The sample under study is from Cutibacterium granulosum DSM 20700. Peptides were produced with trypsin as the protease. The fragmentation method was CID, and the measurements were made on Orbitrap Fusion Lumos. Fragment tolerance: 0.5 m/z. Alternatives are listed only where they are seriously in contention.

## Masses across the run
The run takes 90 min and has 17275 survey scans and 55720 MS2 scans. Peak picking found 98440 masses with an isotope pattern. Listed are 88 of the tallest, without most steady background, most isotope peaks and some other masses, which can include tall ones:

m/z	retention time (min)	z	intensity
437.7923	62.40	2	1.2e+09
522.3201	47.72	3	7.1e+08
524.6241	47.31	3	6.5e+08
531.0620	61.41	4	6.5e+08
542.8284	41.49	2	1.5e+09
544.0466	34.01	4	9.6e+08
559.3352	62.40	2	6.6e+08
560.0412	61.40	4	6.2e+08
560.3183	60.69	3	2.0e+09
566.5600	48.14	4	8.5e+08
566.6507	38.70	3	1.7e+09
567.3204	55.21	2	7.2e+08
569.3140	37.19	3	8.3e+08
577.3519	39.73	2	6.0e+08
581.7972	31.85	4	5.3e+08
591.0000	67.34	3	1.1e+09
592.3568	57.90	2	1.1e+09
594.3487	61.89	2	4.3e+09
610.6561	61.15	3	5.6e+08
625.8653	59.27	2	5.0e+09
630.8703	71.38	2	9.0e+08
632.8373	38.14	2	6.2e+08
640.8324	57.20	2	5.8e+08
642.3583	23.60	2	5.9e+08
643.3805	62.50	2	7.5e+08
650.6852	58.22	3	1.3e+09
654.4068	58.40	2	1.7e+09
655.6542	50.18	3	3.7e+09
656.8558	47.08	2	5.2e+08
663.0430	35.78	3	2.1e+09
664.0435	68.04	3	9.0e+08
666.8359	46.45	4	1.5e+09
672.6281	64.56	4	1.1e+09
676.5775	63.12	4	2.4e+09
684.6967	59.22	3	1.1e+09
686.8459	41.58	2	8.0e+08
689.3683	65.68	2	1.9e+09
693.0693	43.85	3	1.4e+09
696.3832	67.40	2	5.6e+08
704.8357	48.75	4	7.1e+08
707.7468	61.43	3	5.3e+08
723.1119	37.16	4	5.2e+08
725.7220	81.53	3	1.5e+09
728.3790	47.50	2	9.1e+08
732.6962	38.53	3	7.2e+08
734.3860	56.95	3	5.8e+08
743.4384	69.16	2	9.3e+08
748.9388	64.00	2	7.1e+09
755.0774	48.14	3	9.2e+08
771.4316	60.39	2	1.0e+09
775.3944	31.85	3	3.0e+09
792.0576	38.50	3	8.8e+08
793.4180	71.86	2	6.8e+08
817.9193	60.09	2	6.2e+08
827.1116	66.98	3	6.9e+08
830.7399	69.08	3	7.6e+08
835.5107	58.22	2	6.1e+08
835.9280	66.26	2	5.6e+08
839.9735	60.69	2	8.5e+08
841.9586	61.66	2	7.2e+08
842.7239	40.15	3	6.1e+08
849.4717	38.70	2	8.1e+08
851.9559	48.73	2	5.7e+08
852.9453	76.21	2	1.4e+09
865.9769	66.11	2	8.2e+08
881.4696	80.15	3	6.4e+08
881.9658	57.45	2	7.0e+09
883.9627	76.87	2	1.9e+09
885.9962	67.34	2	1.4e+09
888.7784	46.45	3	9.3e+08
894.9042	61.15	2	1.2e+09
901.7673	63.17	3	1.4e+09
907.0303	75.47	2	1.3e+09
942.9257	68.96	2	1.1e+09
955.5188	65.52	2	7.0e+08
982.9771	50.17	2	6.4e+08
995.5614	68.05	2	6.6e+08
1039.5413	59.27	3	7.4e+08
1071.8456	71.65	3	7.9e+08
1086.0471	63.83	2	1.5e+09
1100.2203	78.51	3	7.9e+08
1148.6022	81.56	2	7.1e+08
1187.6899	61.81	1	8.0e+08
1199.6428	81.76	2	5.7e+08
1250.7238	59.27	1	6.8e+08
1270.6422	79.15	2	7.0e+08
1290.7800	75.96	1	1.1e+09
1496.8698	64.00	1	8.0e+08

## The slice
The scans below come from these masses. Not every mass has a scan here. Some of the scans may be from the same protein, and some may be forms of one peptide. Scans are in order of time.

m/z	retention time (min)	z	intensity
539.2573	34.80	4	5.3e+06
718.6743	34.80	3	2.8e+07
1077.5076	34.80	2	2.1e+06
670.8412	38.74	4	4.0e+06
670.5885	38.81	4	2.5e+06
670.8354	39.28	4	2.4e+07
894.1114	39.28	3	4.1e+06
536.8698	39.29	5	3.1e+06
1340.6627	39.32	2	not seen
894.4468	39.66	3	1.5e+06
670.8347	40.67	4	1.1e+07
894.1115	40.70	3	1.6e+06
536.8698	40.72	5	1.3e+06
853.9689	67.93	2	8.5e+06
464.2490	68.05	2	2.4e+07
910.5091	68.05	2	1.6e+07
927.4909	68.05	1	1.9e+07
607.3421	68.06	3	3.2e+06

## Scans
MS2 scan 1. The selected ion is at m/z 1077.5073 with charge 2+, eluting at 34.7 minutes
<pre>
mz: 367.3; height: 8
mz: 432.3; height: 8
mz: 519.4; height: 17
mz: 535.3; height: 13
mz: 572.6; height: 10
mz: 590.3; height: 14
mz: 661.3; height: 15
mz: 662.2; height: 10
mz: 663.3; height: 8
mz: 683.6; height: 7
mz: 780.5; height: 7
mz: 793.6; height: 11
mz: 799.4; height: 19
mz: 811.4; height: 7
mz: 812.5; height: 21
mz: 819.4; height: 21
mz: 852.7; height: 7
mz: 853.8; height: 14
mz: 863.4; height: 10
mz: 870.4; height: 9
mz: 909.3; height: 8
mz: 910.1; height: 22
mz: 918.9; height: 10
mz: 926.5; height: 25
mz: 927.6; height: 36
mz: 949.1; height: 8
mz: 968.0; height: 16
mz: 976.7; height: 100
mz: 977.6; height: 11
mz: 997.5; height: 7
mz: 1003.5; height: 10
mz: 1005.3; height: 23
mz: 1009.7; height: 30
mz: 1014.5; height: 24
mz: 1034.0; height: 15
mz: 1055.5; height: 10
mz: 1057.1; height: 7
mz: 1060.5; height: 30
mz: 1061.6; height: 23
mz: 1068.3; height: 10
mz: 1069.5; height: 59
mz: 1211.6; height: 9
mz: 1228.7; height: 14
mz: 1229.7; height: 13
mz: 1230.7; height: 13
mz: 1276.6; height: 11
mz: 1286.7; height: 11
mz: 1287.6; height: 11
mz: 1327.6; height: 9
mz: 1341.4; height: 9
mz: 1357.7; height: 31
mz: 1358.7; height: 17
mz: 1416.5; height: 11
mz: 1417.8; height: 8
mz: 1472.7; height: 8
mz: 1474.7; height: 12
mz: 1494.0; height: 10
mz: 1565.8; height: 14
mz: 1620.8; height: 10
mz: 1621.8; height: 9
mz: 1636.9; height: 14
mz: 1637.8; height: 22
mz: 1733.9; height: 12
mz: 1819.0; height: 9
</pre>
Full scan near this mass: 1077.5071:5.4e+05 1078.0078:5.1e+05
ID: HGVQLFEDC(cam)AQAHAASIN(deam)GK - fairly confident, 95%
What each peak is: y4 (432.3), y5 (519.4), b5 (535.3), y6 (590.3), y7 (661.3), y8-H2O (780.5), b7-H2O (793.6), b7 (811.4), b8-NH3 (909.3), b8 (926.5), y10 (997.5), y12-NH3 (1211.6), y12 (1228.7), y12 iso1 (1229.7), y14 (1472.7), b17-NH3 (1819.0)

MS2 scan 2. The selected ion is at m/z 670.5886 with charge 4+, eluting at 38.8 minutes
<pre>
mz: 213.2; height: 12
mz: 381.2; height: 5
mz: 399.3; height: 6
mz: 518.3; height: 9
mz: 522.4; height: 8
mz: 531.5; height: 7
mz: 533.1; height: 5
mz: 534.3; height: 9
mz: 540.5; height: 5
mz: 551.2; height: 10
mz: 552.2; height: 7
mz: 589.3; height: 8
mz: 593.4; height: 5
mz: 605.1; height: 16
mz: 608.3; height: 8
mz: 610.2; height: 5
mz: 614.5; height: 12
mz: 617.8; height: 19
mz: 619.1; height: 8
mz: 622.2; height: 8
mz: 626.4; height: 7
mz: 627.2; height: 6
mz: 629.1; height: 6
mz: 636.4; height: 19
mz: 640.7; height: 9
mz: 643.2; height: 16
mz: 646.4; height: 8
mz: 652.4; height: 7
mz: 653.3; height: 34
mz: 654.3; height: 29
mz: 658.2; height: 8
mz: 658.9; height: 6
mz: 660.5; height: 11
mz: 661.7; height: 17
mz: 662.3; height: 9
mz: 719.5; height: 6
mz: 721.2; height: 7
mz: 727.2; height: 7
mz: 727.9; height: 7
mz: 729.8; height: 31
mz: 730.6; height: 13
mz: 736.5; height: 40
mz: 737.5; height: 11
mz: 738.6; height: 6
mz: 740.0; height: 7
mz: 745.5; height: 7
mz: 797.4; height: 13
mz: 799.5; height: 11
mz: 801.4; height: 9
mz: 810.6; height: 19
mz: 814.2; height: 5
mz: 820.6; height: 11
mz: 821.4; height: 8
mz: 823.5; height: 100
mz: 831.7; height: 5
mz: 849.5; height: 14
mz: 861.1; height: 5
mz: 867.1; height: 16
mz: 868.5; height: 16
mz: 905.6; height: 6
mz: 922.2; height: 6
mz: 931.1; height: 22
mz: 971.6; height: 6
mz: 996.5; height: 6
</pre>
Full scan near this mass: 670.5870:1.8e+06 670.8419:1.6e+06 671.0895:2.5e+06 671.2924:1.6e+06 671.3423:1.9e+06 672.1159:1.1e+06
ID: VIADKHGVQLFEDC(cam)AQAHAASINGK - confident, 99%
What each peak is: b2 (213.2), b4-H2O (381.2), y5 (518.3), b10²⁺ (531.5), y11²⁺ or y15-H2O³⁺ (534.3), y6 (589.3), y12²⁺ (614.5), a6 (636.4), b6-H2O (646.4), y7 or b12-H2O²⁺ (660.5), y14²⁺ (736.5), y8 (797.4), y22³⁺ (799.5), b8 (820.6), b8 iso1 (821.4), y23³⁺ (823.5), y9 (868.5), y10 (996.5)

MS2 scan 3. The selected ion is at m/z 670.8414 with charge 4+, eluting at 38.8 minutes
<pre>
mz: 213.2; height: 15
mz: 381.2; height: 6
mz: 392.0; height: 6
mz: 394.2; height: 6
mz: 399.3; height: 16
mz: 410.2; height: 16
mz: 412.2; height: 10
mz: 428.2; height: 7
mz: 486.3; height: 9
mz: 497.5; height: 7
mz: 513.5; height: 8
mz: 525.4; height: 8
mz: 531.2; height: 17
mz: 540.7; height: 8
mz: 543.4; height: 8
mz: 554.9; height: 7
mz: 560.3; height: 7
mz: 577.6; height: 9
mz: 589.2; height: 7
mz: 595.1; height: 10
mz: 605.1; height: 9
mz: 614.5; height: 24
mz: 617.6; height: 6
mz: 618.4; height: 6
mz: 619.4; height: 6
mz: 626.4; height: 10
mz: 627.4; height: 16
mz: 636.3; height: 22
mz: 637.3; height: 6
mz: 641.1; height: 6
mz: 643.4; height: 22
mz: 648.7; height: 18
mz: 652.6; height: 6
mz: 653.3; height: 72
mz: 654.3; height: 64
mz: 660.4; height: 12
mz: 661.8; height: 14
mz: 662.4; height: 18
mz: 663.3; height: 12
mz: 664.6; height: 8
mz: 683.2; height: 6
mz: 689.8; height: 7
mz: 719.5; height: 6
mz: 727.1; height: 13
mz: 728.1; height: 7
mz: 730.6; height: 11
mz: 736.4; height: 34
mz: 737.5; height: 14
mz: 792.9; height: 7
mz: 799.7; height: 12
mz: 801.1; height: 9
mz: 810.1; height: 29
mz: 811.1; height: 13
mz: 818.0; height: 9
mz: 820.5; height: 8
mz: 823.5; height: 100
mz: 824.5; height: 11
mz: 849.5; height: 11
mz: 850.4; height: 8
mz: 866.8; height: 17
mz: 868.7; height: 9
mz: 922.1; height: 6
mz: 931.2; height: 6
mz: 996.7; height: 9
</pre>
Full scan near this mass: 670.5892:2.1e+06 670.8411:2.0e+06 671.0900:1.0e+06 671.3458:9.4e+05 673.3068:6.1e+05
ID: VIADKHGVQLFEDC(cam)AQAHAASINGK at M+1 - confident, 98%
What each peak is: b2 (213.2), b4-H2O (381.2), b4 (399.3), y12³⁺ (410.2), y6 (589.2), b11²⁺ or b16³⁺ (605.1), y12²⁺ (614.5), y7-NH3 (643.4), y7 (660.4), b6 (664.6), b13²⁺ (727.1), y14²⁺ (736.4), y22³⁺ (799.7), y15-H2O²⁺ (801.1), y15²⁺ (810.1), b8 (820.5), y23³⁺ (823.5), y16²⁺ (866.8), y9 (868.7), y10 (996.7)

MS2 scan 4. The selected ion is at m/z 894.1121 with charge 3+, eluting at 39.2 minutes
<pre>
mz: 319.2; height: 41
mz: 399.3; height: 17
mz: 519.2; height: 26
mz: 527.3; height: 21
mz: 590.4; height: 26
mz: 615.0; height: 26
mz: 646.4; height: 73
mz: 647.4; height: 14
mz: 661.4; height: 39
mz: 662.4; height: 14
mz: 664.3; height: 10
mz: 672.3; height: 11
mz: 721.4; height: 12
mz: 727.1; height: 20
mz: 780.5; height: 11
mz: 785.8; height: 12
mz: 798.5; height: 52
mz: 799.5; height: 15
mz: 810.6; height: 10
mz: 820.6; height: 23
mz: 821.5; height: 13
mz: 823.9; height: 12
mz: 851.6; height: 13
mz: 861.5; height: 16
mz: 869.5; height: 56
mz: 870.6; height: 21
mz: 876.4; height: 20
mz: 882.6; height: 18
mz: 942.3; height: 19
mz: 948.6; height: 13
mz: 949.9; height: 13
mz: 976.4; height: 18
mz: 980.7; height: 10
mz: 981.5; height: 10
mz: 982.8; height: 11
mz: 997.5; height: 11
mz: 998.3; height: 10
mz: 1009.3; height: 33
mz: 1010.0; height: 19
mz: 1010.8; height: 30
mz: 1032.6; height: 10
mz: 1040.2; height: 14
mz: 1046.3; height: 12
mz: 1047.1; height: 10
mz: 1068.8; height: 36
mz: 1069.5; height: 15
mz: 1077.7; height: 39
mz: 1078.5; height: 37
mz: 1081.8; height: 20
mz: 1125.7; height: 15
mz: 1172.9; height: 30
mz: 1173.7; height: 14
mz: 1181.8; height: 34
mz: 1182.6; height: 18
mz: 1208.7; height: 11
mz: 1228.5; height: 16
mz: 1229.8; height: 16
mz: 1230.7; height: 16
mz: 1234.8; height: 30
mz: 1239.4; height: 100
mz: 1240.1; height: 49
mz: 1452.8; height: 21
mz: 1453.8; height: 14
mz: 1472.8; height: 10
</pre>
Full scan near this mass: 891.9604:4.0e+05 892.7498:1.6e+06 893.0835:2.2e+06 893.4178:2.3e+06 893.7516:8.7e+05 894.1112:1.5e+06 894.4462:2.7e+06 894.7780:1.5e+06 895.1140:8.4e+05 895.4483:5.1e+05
Compared with scan 1, the neutral mass is about 526.31 Da heavier. The peaks in common include that scan's y5, y6, y7, y10, y12 and y14. Shifted by that mass: scan 1's b8 to 1452.8 (b13 here).
ID: VIADKHGVQLFEDC(cam)AQAHAASIN(deam)GK - fairly confident, 95%
What each peak is: y3 (319.2), b4 (399.3), y5 (519.2), b5 (527.3), y6 (590.4), y12²⁺ (615.0), b6-H2O (646.4), y7 (661.4), y7 iso1 (662.4), y13²⁺ (672.3), b7 (721.4), b13²⁺ (727.1), y8-H2O (780.5), y8 (798.5), y8 iso1 (799.5), y15²⁺ (810.6), b8 (820.6), b8 iso1 (821.5), y9-H2O (851.6), y9 (869.5), y9 iso1 (870.6), b17²⁺ (942.3), b9 (948.6), y18²⁺ (980.7), y10 (997.5), y19²⁺ (1009.3), b18²⁺ (1010.8), b19²⁺ (1046.3), y20²⁺ (1077.7), b20²⁺ (1081.8), b22²⁺ (1181.8), b11 (1208.7), y12 (1228.5), y23²⁺ (1234.8), b23²⁺ (1239.4), b13 (1452.8), b13 iso1 (1453.8), y14 (1472.8)

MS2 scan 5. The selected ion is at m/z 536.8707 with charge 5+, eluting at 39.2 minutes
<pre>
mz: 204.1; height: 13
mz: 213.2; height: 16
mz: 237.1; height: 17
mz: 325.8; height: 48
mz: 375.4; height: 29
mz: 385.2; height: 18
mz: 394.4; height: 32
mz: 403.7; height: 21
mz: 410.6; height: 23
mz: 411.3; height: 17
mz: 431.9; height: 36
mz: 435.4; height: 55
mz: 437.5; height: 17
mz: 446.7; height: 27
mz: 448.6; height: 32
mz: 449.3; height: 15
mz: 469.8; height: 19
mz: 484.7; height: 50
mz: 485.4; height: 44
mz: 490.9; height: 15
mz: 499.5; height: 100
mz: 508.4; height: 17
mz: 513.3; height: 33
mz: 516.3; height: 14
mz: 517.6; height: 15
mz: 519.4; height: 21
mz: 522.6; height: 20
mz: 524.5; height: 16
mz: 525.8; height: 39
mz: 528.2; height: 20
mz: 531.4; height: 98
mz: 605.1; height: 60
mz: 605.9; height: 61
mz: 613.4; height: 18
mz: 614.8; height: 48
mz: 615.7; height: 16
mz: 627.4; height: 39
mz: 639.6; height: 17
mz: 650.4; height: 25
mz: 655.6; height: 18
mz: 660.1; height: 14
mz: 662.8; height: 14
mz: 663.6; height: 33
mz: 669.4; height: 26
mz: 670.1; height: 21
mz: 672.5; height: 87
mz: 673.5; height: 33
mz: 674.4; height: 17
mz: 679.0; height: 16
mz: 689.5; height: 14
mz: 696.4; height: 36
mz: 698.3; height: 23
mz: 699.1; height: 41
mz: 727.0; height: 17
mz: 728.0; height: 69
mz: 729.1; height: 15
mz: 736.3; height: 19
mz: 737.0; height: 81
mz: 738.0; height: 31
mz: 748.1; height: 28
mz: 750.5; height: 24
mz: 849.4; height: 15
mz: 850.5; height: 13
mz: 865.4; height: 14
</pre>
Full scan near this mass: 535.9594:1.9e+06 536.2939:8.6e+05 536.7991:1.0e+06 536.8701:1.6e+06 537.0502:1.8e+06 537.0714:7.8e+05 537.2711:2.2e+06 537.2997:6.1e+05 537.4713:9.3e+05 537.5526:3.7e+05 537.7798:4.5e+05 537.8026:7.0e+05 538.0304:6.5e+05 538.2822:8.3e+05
The same neutral mass as scan 4, at another charge and at about the same time. Shared peaks include that scan's b13²⁺, y5, y12²⁺ and y13²⁺.
ID: VIADKHGVQLFEDC(cam)AQAHAASIN(deam)GK - fairly confident, 90%
What each peak is: y2 (204.1), b2 (213.2), y9²⁺ (435.4), y13³⁺ (448.6), y5 (519.4), b10²⁺ (531.4), y12²⁺ (614.8), b12²⁺ (669.4), y13²⁺ (672.5), b13²⁺ (727.0), y14²⁺ (737.0)

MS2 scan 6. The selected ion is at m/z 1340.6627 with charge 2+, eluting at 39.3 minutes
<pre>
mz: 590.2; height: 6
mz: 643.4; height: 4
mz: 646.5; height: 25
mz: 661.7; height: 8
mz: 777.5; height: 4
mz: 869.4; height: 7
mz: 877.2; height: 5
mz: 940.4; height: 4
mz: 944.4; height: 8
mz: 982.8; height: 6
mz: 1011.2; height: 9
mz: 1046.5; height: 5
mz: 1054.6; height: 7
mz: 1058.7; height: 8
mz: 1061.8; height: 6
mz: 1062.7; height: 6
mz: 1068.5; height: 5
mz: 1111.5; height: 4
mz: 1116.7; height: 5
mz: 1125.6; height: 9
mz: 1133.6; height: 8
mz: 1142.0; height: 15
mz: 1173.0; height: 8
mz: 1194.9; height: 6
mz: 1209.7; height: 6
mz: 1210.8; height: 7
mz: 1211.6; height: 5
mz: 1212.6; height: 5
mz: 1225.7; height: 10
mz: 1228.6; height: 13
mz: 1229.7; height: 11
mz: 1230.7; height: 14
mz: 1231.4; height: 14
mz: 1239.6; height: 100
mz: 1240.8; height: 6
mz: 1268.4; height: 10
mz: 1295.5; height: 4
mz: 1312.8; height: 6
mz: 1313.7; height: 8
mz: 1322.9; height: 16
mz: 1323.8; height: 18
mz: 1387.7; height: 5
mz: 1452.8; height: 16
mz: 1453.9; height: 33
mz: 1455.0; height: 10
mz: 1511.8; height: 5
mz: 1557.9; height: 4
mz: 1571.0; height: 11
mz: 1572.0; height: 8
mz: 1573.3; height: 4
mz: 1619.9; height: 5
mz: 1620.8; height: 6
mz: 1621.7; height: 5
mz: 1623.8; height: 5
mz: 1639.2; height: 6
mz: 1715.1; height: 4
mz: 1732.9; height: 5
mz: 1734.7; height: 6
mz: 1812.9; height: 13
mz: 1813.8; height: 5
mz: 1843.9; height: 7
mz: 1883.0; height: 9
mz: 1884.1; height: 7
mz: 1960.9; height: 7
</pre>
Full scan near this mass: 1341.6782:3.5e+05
The same neutral mass as scan 4, at another charge and at about the same time. Recurring here: scan 4's b13, y6, y9 and y12.
ID: VIADKHGVQLFEDC(cam)AQAHAASIN(deam)GK - tentative, 60% / VIADKHGVQLFEDC(cam)AQ(deam)AHAASINGK - doubtful, 10% / something unlisted - doubtful, 30%
Positional isomers that this scan does not fully resolve.
What each peak is for the first candidate: y6 (590.2), y7-H2O (643.4), b6-H2O (646.5), y9 (869.4), b10 (1061.8), y11 (1068.5), y21²⁺ (1142.0), y12-NH3 (1211.6), y23-H2O²⁺ (1225.7), y12 (1228.6), y12 iso1 (1229.7), b13 (1452.8), y15 (1619.9), y16 (1732.9), y17-NH3 (1843.9), b17 (1883.0), b17 iso1 (1884.1)

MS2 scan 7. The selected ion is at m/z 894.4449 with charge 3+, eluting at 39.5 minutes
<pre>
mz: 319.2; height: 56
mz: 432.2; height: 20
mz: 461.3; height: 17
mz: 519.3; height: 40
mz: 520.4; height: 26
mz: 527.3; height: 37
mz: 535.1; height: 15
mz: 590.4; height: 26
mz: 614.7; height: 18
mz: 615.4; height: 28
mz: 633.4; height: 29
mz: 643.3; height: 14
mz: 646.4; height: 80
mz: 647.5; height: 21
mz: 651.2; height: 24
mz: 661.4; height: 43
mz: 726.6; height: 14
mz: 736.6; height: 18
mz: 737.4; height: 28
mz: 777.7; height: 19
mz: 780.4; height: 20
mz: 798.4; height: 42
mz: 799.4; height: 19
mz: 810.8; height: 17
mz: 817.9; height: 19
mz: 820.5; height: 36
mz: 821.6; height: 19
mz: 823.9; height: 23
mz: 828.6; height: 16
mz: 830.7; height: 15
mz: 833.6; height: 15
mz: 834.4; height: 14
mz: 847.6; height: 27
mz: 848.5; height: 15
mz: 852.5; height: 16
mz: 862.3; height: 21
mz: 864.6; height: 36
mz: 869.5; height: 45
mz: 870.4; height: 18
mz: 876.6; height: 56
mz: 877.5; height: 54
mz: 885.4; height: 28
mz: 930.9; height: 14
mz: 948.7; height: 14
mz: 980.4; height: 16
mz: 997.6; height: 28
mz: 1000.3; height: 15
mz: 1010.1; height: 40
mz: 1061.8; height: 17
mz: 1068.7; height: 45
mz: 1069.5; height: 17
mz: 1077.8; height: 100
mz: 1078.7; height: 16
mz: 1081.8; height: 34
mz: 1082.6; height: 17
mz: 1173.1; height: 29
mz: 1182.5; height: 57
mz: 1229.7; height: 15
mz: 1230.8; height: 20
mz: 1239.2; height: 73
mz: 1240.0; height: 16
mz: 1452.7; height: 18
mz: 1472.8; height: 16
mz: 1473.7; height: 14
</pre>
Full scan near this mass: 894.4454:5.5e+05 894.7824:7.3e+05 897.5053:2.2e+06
ID: VIADKHGVQLFEDC(cam)AQAHAASIN(deam)GK at M+1 - fairly confident, 90%
What each peak is: y3 (319.2), y4 (432.2), y5 (519.3), b5 (527.3), y6 (590.4), y12²⁺ (614.7), b6-H2O (646.4), b6-H2O iso1 (647.5), y7 (661.4), y8 (798.4), y8 iso1 (799.4), y15²⁺ (810.8), b8 (820.5), b8 iso1 (821.6), b15-H2O²⁺ (833.6), y9 (869.5), y9 iso1 (870.4), y17²⁺ (930.9), b9 (948.7), y18²⁺ or y10-NH3 (980.4), y10 (997.6), y11 (1068.7), y11 iso1 (1069.5), y20²⁺ (1077.8), b20²⁺ (1081.8), b23²⁺ (1239.2), b13 (1452.7), y14 (1472.8), y14 iso1 (1473.7)

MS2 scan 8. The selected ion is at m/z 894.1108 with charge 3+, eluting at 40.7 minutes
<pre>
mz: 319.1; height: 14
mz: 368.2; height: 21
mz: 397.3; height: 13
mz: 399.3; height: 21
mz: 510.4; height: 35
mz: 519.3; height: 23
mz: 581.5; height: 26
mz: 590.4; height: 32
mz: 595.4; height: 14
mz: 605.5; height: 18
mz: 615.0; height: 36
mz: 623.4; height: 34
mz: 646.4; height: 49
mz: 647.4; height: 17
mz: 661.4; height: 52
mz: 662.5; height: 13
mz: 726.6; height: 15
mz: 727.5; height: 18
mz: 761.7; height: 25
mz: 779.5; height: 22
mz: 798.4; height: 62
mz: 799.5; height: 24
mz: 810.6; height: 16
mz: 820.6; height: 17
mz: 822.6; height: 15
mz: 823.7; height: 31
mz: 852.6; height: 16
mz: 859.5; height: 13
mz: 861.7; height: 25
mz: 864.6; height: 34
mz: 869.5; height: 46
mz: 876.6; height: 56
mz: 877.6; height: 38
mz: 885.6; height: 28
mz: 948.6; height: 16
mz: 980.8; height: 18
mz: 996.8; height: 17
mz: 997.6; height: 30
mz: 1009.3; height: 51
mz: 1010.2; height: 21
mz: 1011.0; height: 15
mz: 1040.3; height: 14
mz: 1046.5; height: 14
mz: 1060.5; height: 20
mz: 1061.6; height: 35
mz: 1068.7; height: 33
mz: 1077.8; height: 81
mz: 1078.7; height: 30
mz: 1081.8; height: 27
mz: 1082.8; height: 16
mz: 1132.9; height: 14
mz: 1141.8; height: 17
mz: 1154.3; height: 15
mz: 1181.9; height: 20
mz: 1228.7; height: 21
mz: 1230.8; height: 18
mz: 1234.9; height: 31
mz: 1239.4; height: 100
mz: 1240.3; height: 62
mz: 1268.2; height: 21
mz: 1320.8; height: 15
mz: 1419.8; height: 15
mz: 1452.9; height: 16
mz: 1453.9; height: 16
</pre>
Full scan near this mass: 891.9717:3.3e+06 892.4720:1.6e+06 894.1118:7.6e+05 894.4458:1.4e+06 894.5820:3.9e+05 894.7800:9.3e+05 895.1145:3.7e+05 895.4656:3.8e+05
Same precursor as scan 4. Shared peaks include scan 4's y10, y12, y12²⁺, y15²⁺, y18²⁺, y19²⁺, y20²⁺ and y23²⁺.
ID: VIADKHGVQLFEDC(cam)AQAHAASIN(deam)GK - fairly confident, 95%
What each peak is: y3 (319.1), b4 (399.3), y5 (519.3), y6 (590.4), y12²⁺ (615.0), b6-H2O (646.4), y7 (661.4), y7 iso1 (662.5), y21³⁺ (761.7), y8 (798.4), y8 iso1 (799.5), y15²⁺ (810.6), b8 (820.6), y23³⁺ (823.7), y9 (869.5), b9 (948.6), y18²⁺ (980.8), y10 (997.6), y19²⁺ (1009.3), b10 (1061.6), y11 (1068.7), y20²⁺ (1077.8), b20²⁺ (1081.8), y21²⁺ (1141.8), b22²⁺ (1181.9), y12 (1228.7), y23²⁺ (1234.9), b23²⁺ (1239.4), b13 (1452.9), b13 iso1 (1453.9)

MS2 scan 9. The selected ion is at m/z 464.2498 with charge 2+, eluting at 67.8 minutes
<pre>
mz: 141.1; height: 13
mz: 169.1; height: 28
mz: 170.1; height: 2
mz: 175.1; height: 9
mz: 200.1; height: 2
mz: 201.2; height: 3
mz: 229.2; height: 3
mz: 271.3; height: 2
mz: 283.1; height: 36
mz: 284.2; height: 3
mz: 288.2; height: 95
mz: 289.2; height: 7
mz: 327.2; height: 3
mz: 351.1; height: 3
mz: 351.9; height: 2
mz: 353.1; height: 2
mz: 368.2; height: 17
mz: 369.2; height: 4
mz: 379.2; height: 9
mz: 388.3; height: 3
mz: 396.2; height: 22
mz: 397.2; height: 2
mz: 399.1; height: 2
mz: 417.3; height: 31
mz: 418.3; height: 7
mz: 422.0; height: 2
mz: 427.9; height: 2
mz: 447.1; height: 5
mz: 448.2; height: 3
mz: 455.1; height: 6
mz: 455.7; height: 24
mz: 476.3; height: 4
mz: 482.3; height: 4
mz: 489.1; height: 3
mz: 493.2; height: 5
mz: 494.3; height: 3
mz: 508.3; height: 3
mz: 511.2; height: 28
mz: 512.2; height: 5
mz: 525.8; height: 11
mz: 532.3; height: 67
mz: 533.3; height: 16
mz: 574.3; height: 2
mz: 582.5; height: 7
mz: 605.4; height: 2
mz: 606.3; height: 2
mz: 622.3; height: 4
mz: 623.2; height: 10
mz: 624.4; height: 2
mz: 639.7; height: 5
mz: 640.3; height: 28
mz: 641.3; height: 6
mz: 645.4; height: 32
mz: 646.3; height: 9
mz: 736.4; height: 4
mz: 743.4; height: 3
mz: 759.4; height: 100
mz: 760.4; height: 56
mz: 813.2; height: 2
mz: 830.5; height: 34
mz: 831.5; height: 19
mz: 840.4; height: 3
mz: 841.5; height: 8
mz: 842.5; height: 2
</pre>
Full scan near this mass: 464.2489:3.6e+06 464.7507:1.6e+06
ID: PANLDEIR - confident, 99%
What each peak is: a2 (141.1), b2 (169.1), y1 (175.1), b3 (283.1), y2 (288.2), a4 (368.2), b4-NH3 (379.2), b4 (396.2), b4 iso1 (397.2), y3-H2O (399.1), y3 (417.3), y3 iso1 (418.3), b5-H2O (493.2), b5 (511.2), b5 iso1 (512.2), y4 (532.3), y4 iso1 (533.3), b6-H2O (622.3), b6-NH3 (623.2), b6-NH3 iso1 (624.4), b6 (640.3), b6 iso1 (641.3), y5 (645.4), y5 iso1 (646.3), b7-NH3 (736.4), y6 (759.4), y6 iso1 (760.4), y7 (830.5), y7 iso1 (831.5)

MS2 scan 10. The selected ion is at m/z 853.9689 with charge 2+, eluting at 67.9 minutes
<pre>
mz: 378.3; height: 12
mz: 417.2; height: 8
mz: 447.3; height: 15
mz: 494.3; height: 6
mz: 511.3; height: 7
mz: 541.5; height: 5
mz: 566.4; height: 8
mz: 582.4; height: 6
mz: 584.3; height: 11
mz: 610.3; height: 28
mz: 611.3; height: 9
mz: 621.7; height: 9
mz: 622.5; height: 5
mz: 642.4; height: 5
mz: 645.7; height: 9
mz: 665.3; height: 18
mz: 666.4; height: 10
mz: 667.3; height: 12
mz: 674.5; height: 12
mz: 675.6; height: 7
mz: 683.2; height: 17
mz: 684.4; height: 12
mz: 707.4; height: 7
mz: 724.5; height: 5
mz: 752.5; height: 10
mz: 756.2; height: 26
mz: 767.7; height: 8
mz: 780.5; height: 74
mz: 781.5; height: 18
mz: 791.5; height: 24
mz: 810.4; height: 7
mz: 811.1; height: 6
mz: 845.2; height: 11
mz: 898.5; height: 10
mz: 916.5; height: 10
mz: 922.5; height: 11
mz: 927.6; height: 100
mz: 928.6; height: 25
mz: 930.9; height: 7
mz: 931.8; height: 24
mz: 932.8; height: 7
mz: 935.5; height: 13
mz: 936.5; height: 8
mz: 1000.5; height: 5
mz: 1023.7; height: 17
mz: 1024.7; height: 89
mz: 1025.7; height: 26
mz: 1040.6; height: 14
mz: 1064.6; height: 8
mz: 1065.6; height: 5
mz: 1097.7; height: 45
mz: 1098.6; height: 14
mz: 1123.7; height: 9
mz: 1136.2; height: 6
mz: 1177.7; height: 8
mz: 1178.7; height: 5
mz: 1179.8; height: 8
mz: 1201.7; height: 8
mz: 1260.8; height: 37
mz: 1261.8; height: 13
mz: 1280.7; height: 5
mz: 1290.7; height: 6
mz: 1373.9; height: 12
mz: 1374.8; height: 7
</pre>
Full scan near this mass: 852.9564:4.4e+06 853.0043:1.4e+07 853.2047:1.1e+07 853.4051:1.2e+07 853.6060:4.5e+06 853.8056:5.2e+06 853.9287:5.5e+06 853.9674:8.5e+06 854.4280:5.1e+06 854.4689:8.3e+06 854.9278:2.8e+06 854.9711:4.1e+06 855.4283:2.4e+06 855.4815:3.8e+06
ID: PVHLYGLPANLDEIR - confident, 99%
What each peak is: y3 (417.2), b4 (447.3), a5 (582.4), b5 (610.3), b5 iso1 (611.3), b6 (667.3), y13²⁺ (756.2), b7 (780.5), b7 iso1 (781.5), precursor-H2O²⁺ (845.2), y8 (927.6), y8 iso1 (928.6), y9-NH3 (1023.7), y9 (1040.6), y10 (1097.7), y10 iso1 (1098.6), y11 (1260.8), y11 iso1 (1261.8), b12 (1290.7), y12 (1373.9), y12 iso1 (1374.8)

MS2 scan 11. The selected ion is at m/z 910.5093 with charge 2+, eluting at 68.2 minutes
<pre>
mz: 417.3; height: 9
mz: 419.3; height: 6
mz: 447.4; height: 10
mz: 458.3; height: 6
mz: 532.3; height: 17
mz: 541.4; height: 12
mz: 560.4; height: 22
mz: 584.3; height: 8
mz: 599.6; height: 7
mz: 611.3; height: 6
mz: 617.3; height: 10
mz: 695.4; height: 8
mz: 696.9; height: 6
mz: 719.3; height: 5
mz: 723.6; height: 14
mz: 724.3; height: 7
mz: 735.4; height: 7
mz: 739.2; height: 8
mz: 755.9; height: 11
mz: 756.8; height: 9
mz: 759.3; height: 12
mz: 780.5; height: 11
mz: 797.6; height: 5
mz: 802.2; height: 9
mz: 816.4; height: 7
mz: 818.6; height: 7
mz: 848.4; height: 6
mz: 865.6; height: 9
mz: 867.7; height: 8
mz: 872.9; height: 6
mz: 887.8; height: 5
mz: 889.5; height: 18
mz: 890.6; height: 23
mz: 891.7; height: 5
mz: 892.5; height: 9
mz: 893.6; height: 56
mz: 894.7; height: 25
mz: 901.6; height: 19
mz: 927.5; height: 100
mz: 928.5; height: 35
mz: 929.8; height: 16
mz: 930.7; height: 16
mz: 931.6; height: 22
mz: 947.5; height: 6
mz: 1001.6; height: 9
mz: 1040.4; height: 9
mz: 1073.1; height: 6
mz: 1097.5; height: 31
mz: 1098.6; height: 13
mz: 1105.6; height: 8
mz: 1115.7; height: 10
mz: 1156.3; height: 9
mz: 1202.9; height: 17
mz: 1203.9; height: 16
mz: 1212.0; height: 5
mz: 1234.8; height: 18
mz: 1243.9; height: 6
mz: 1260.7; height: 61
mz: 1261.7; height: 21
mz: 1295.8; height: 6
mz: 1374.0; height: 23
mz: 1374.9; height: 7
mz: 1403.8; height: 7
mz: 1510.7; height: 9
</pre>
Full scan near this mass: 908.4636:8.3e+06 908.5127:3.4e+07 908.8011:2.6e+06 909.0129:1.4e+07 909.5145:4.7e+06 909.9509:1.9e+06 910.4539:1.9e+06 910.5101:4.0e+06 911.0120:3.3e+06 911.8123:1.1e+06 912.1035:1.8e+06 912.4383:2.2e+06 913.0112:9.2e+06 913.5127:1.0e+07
Relative to scan 10, the neutral mass is about 113.08 Da heavier. Shared peaks include scan 10's y3, y8, y10, y11 and y13²⁺. Moved by the same mass: that scan's b4 to 560.4 (b5 here), b5 to 723.6 (b6 here), b6 to 780.5 (b7 here), b7 to 893.6 (b8 here), b12 to 1403.8 (b13 here).
ID: LPVHLYGLPANLDEIR - confident, 99%
What each peak is: y3 (417.3), a4 (419.3), b4 (447.4), y4 (532.3), b5 (560.4), b6 (723.6), y13²⁺ (755.9), b7 (780.5), a8 (865.6), b8 (893.6), b8 iso1 (894.7), precursor-H2O²⁺ (901.6), y8 (927.5), y8 iso1 (928.5), y10 (1097.5), y10 iso1 (1098.6), y11 (1260.7), y11 iso1 (1261.7), b13 (1403.8), y13 (1510.7)

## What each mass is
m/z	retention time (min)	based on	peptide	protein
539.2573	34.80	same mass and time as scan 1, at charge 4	HGVQLFEDC(cam)AQAHAASIN(deam)GK	Aminotransferase DegT (A0A9X5LTF0)
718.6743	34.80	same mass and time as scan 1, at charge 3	HGVQLFEDC(cam)AQAHAASIN(deam)GK	Aminotransferase DegT (A0A9X5LTF0)
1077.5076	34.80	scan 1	HGVQLFEDC(cam)AQAHAASIN(deam)GK	Aminotransferase DegT (A0A9X5LTF0)
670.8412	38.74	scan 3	VIADKHGVQLFEDC(cam)AQAHAASINGK at M+1	Aminotransferase DegT (A0A9X5LTF0)
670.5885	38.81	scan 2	VIADKHGVQLFEDC(cam)AQAHAASINGK	Aminotransferase DegT (A0A9X5LTF0)
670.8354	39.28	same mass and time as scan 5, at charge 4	VIADKHGVQLFEDC(cam)AQAHAASIN(deam)GK	Aminotransferase DegT (A0A9X5LTF0)
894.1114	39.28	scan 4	VIADKHGVQLFEDC(cam)AQAHAASIN(deam)GK	Aminotransferase DegT (A0A9X5LTF0)
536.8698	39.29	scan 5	VIADKHGVQLFEDC(cam)AQAHAASIN(deam)GK	Aminotransferase DegT (A0A9X5LTF0)
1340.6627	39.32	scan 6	VIADKHGVQLFEDC(cam)AQAHAASIN(deam)GK (uncertain)	Aminotransferase DegT (A0A9X5LTF0), if the peptide is right
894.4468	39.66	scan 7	VIADKHGVQLFEDC(cam)AQAHAASIN(deam)GK at M+1	Aminotransferase DegT (A0A9X5LTF0)
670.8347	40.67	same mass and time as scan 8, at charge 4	VIADKHGVQLFEDC(cam)AQAHAASIN(deam)GK	Aminotransferase DegT (A0A9X5LTF0)
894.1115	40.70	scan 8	VIADKHGVQLFEDC(cam)AQAHAASIN(deam)GK	Aminotransferase DegT (A0A9X5LTF0)
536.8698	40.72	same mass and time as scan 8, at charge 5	VIADKHGVQLFEDC(cam)AQAHAASIN(deam)GK	Aminotransferase DegT (A0A9X5LTF0)
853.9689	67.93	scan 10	PVHLYGLPANLDEIR	Aminotransferase DegT (A0A9X5LTF0)
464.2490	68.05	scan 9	PANLDEIR	Aminotransferase DegT (A0A9X5LTF0)
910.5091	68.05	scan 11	LPVHLYGLPANLDEIR	Aminotransferase DegT (A0A9X5LTF0)
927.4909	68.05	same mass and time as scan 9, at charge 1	PANLDEIR	Aminotransferase DegT (A0A9X5LTF0)
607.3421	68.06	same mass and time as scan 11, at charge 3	LPVHLYGLPANLDEIR	Aminotransferase DegT (A0A9X5LTF0)

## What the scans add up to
- Scans 1, 2, 3, 4, 5, 7, 8, 9, 10 and 11: 5 peptides of Aminotransferase DegT (L860_08845, A0A9X5LTF0). These scans cover residues 128-168 of its 370 residues. Scan 6 may belong here too.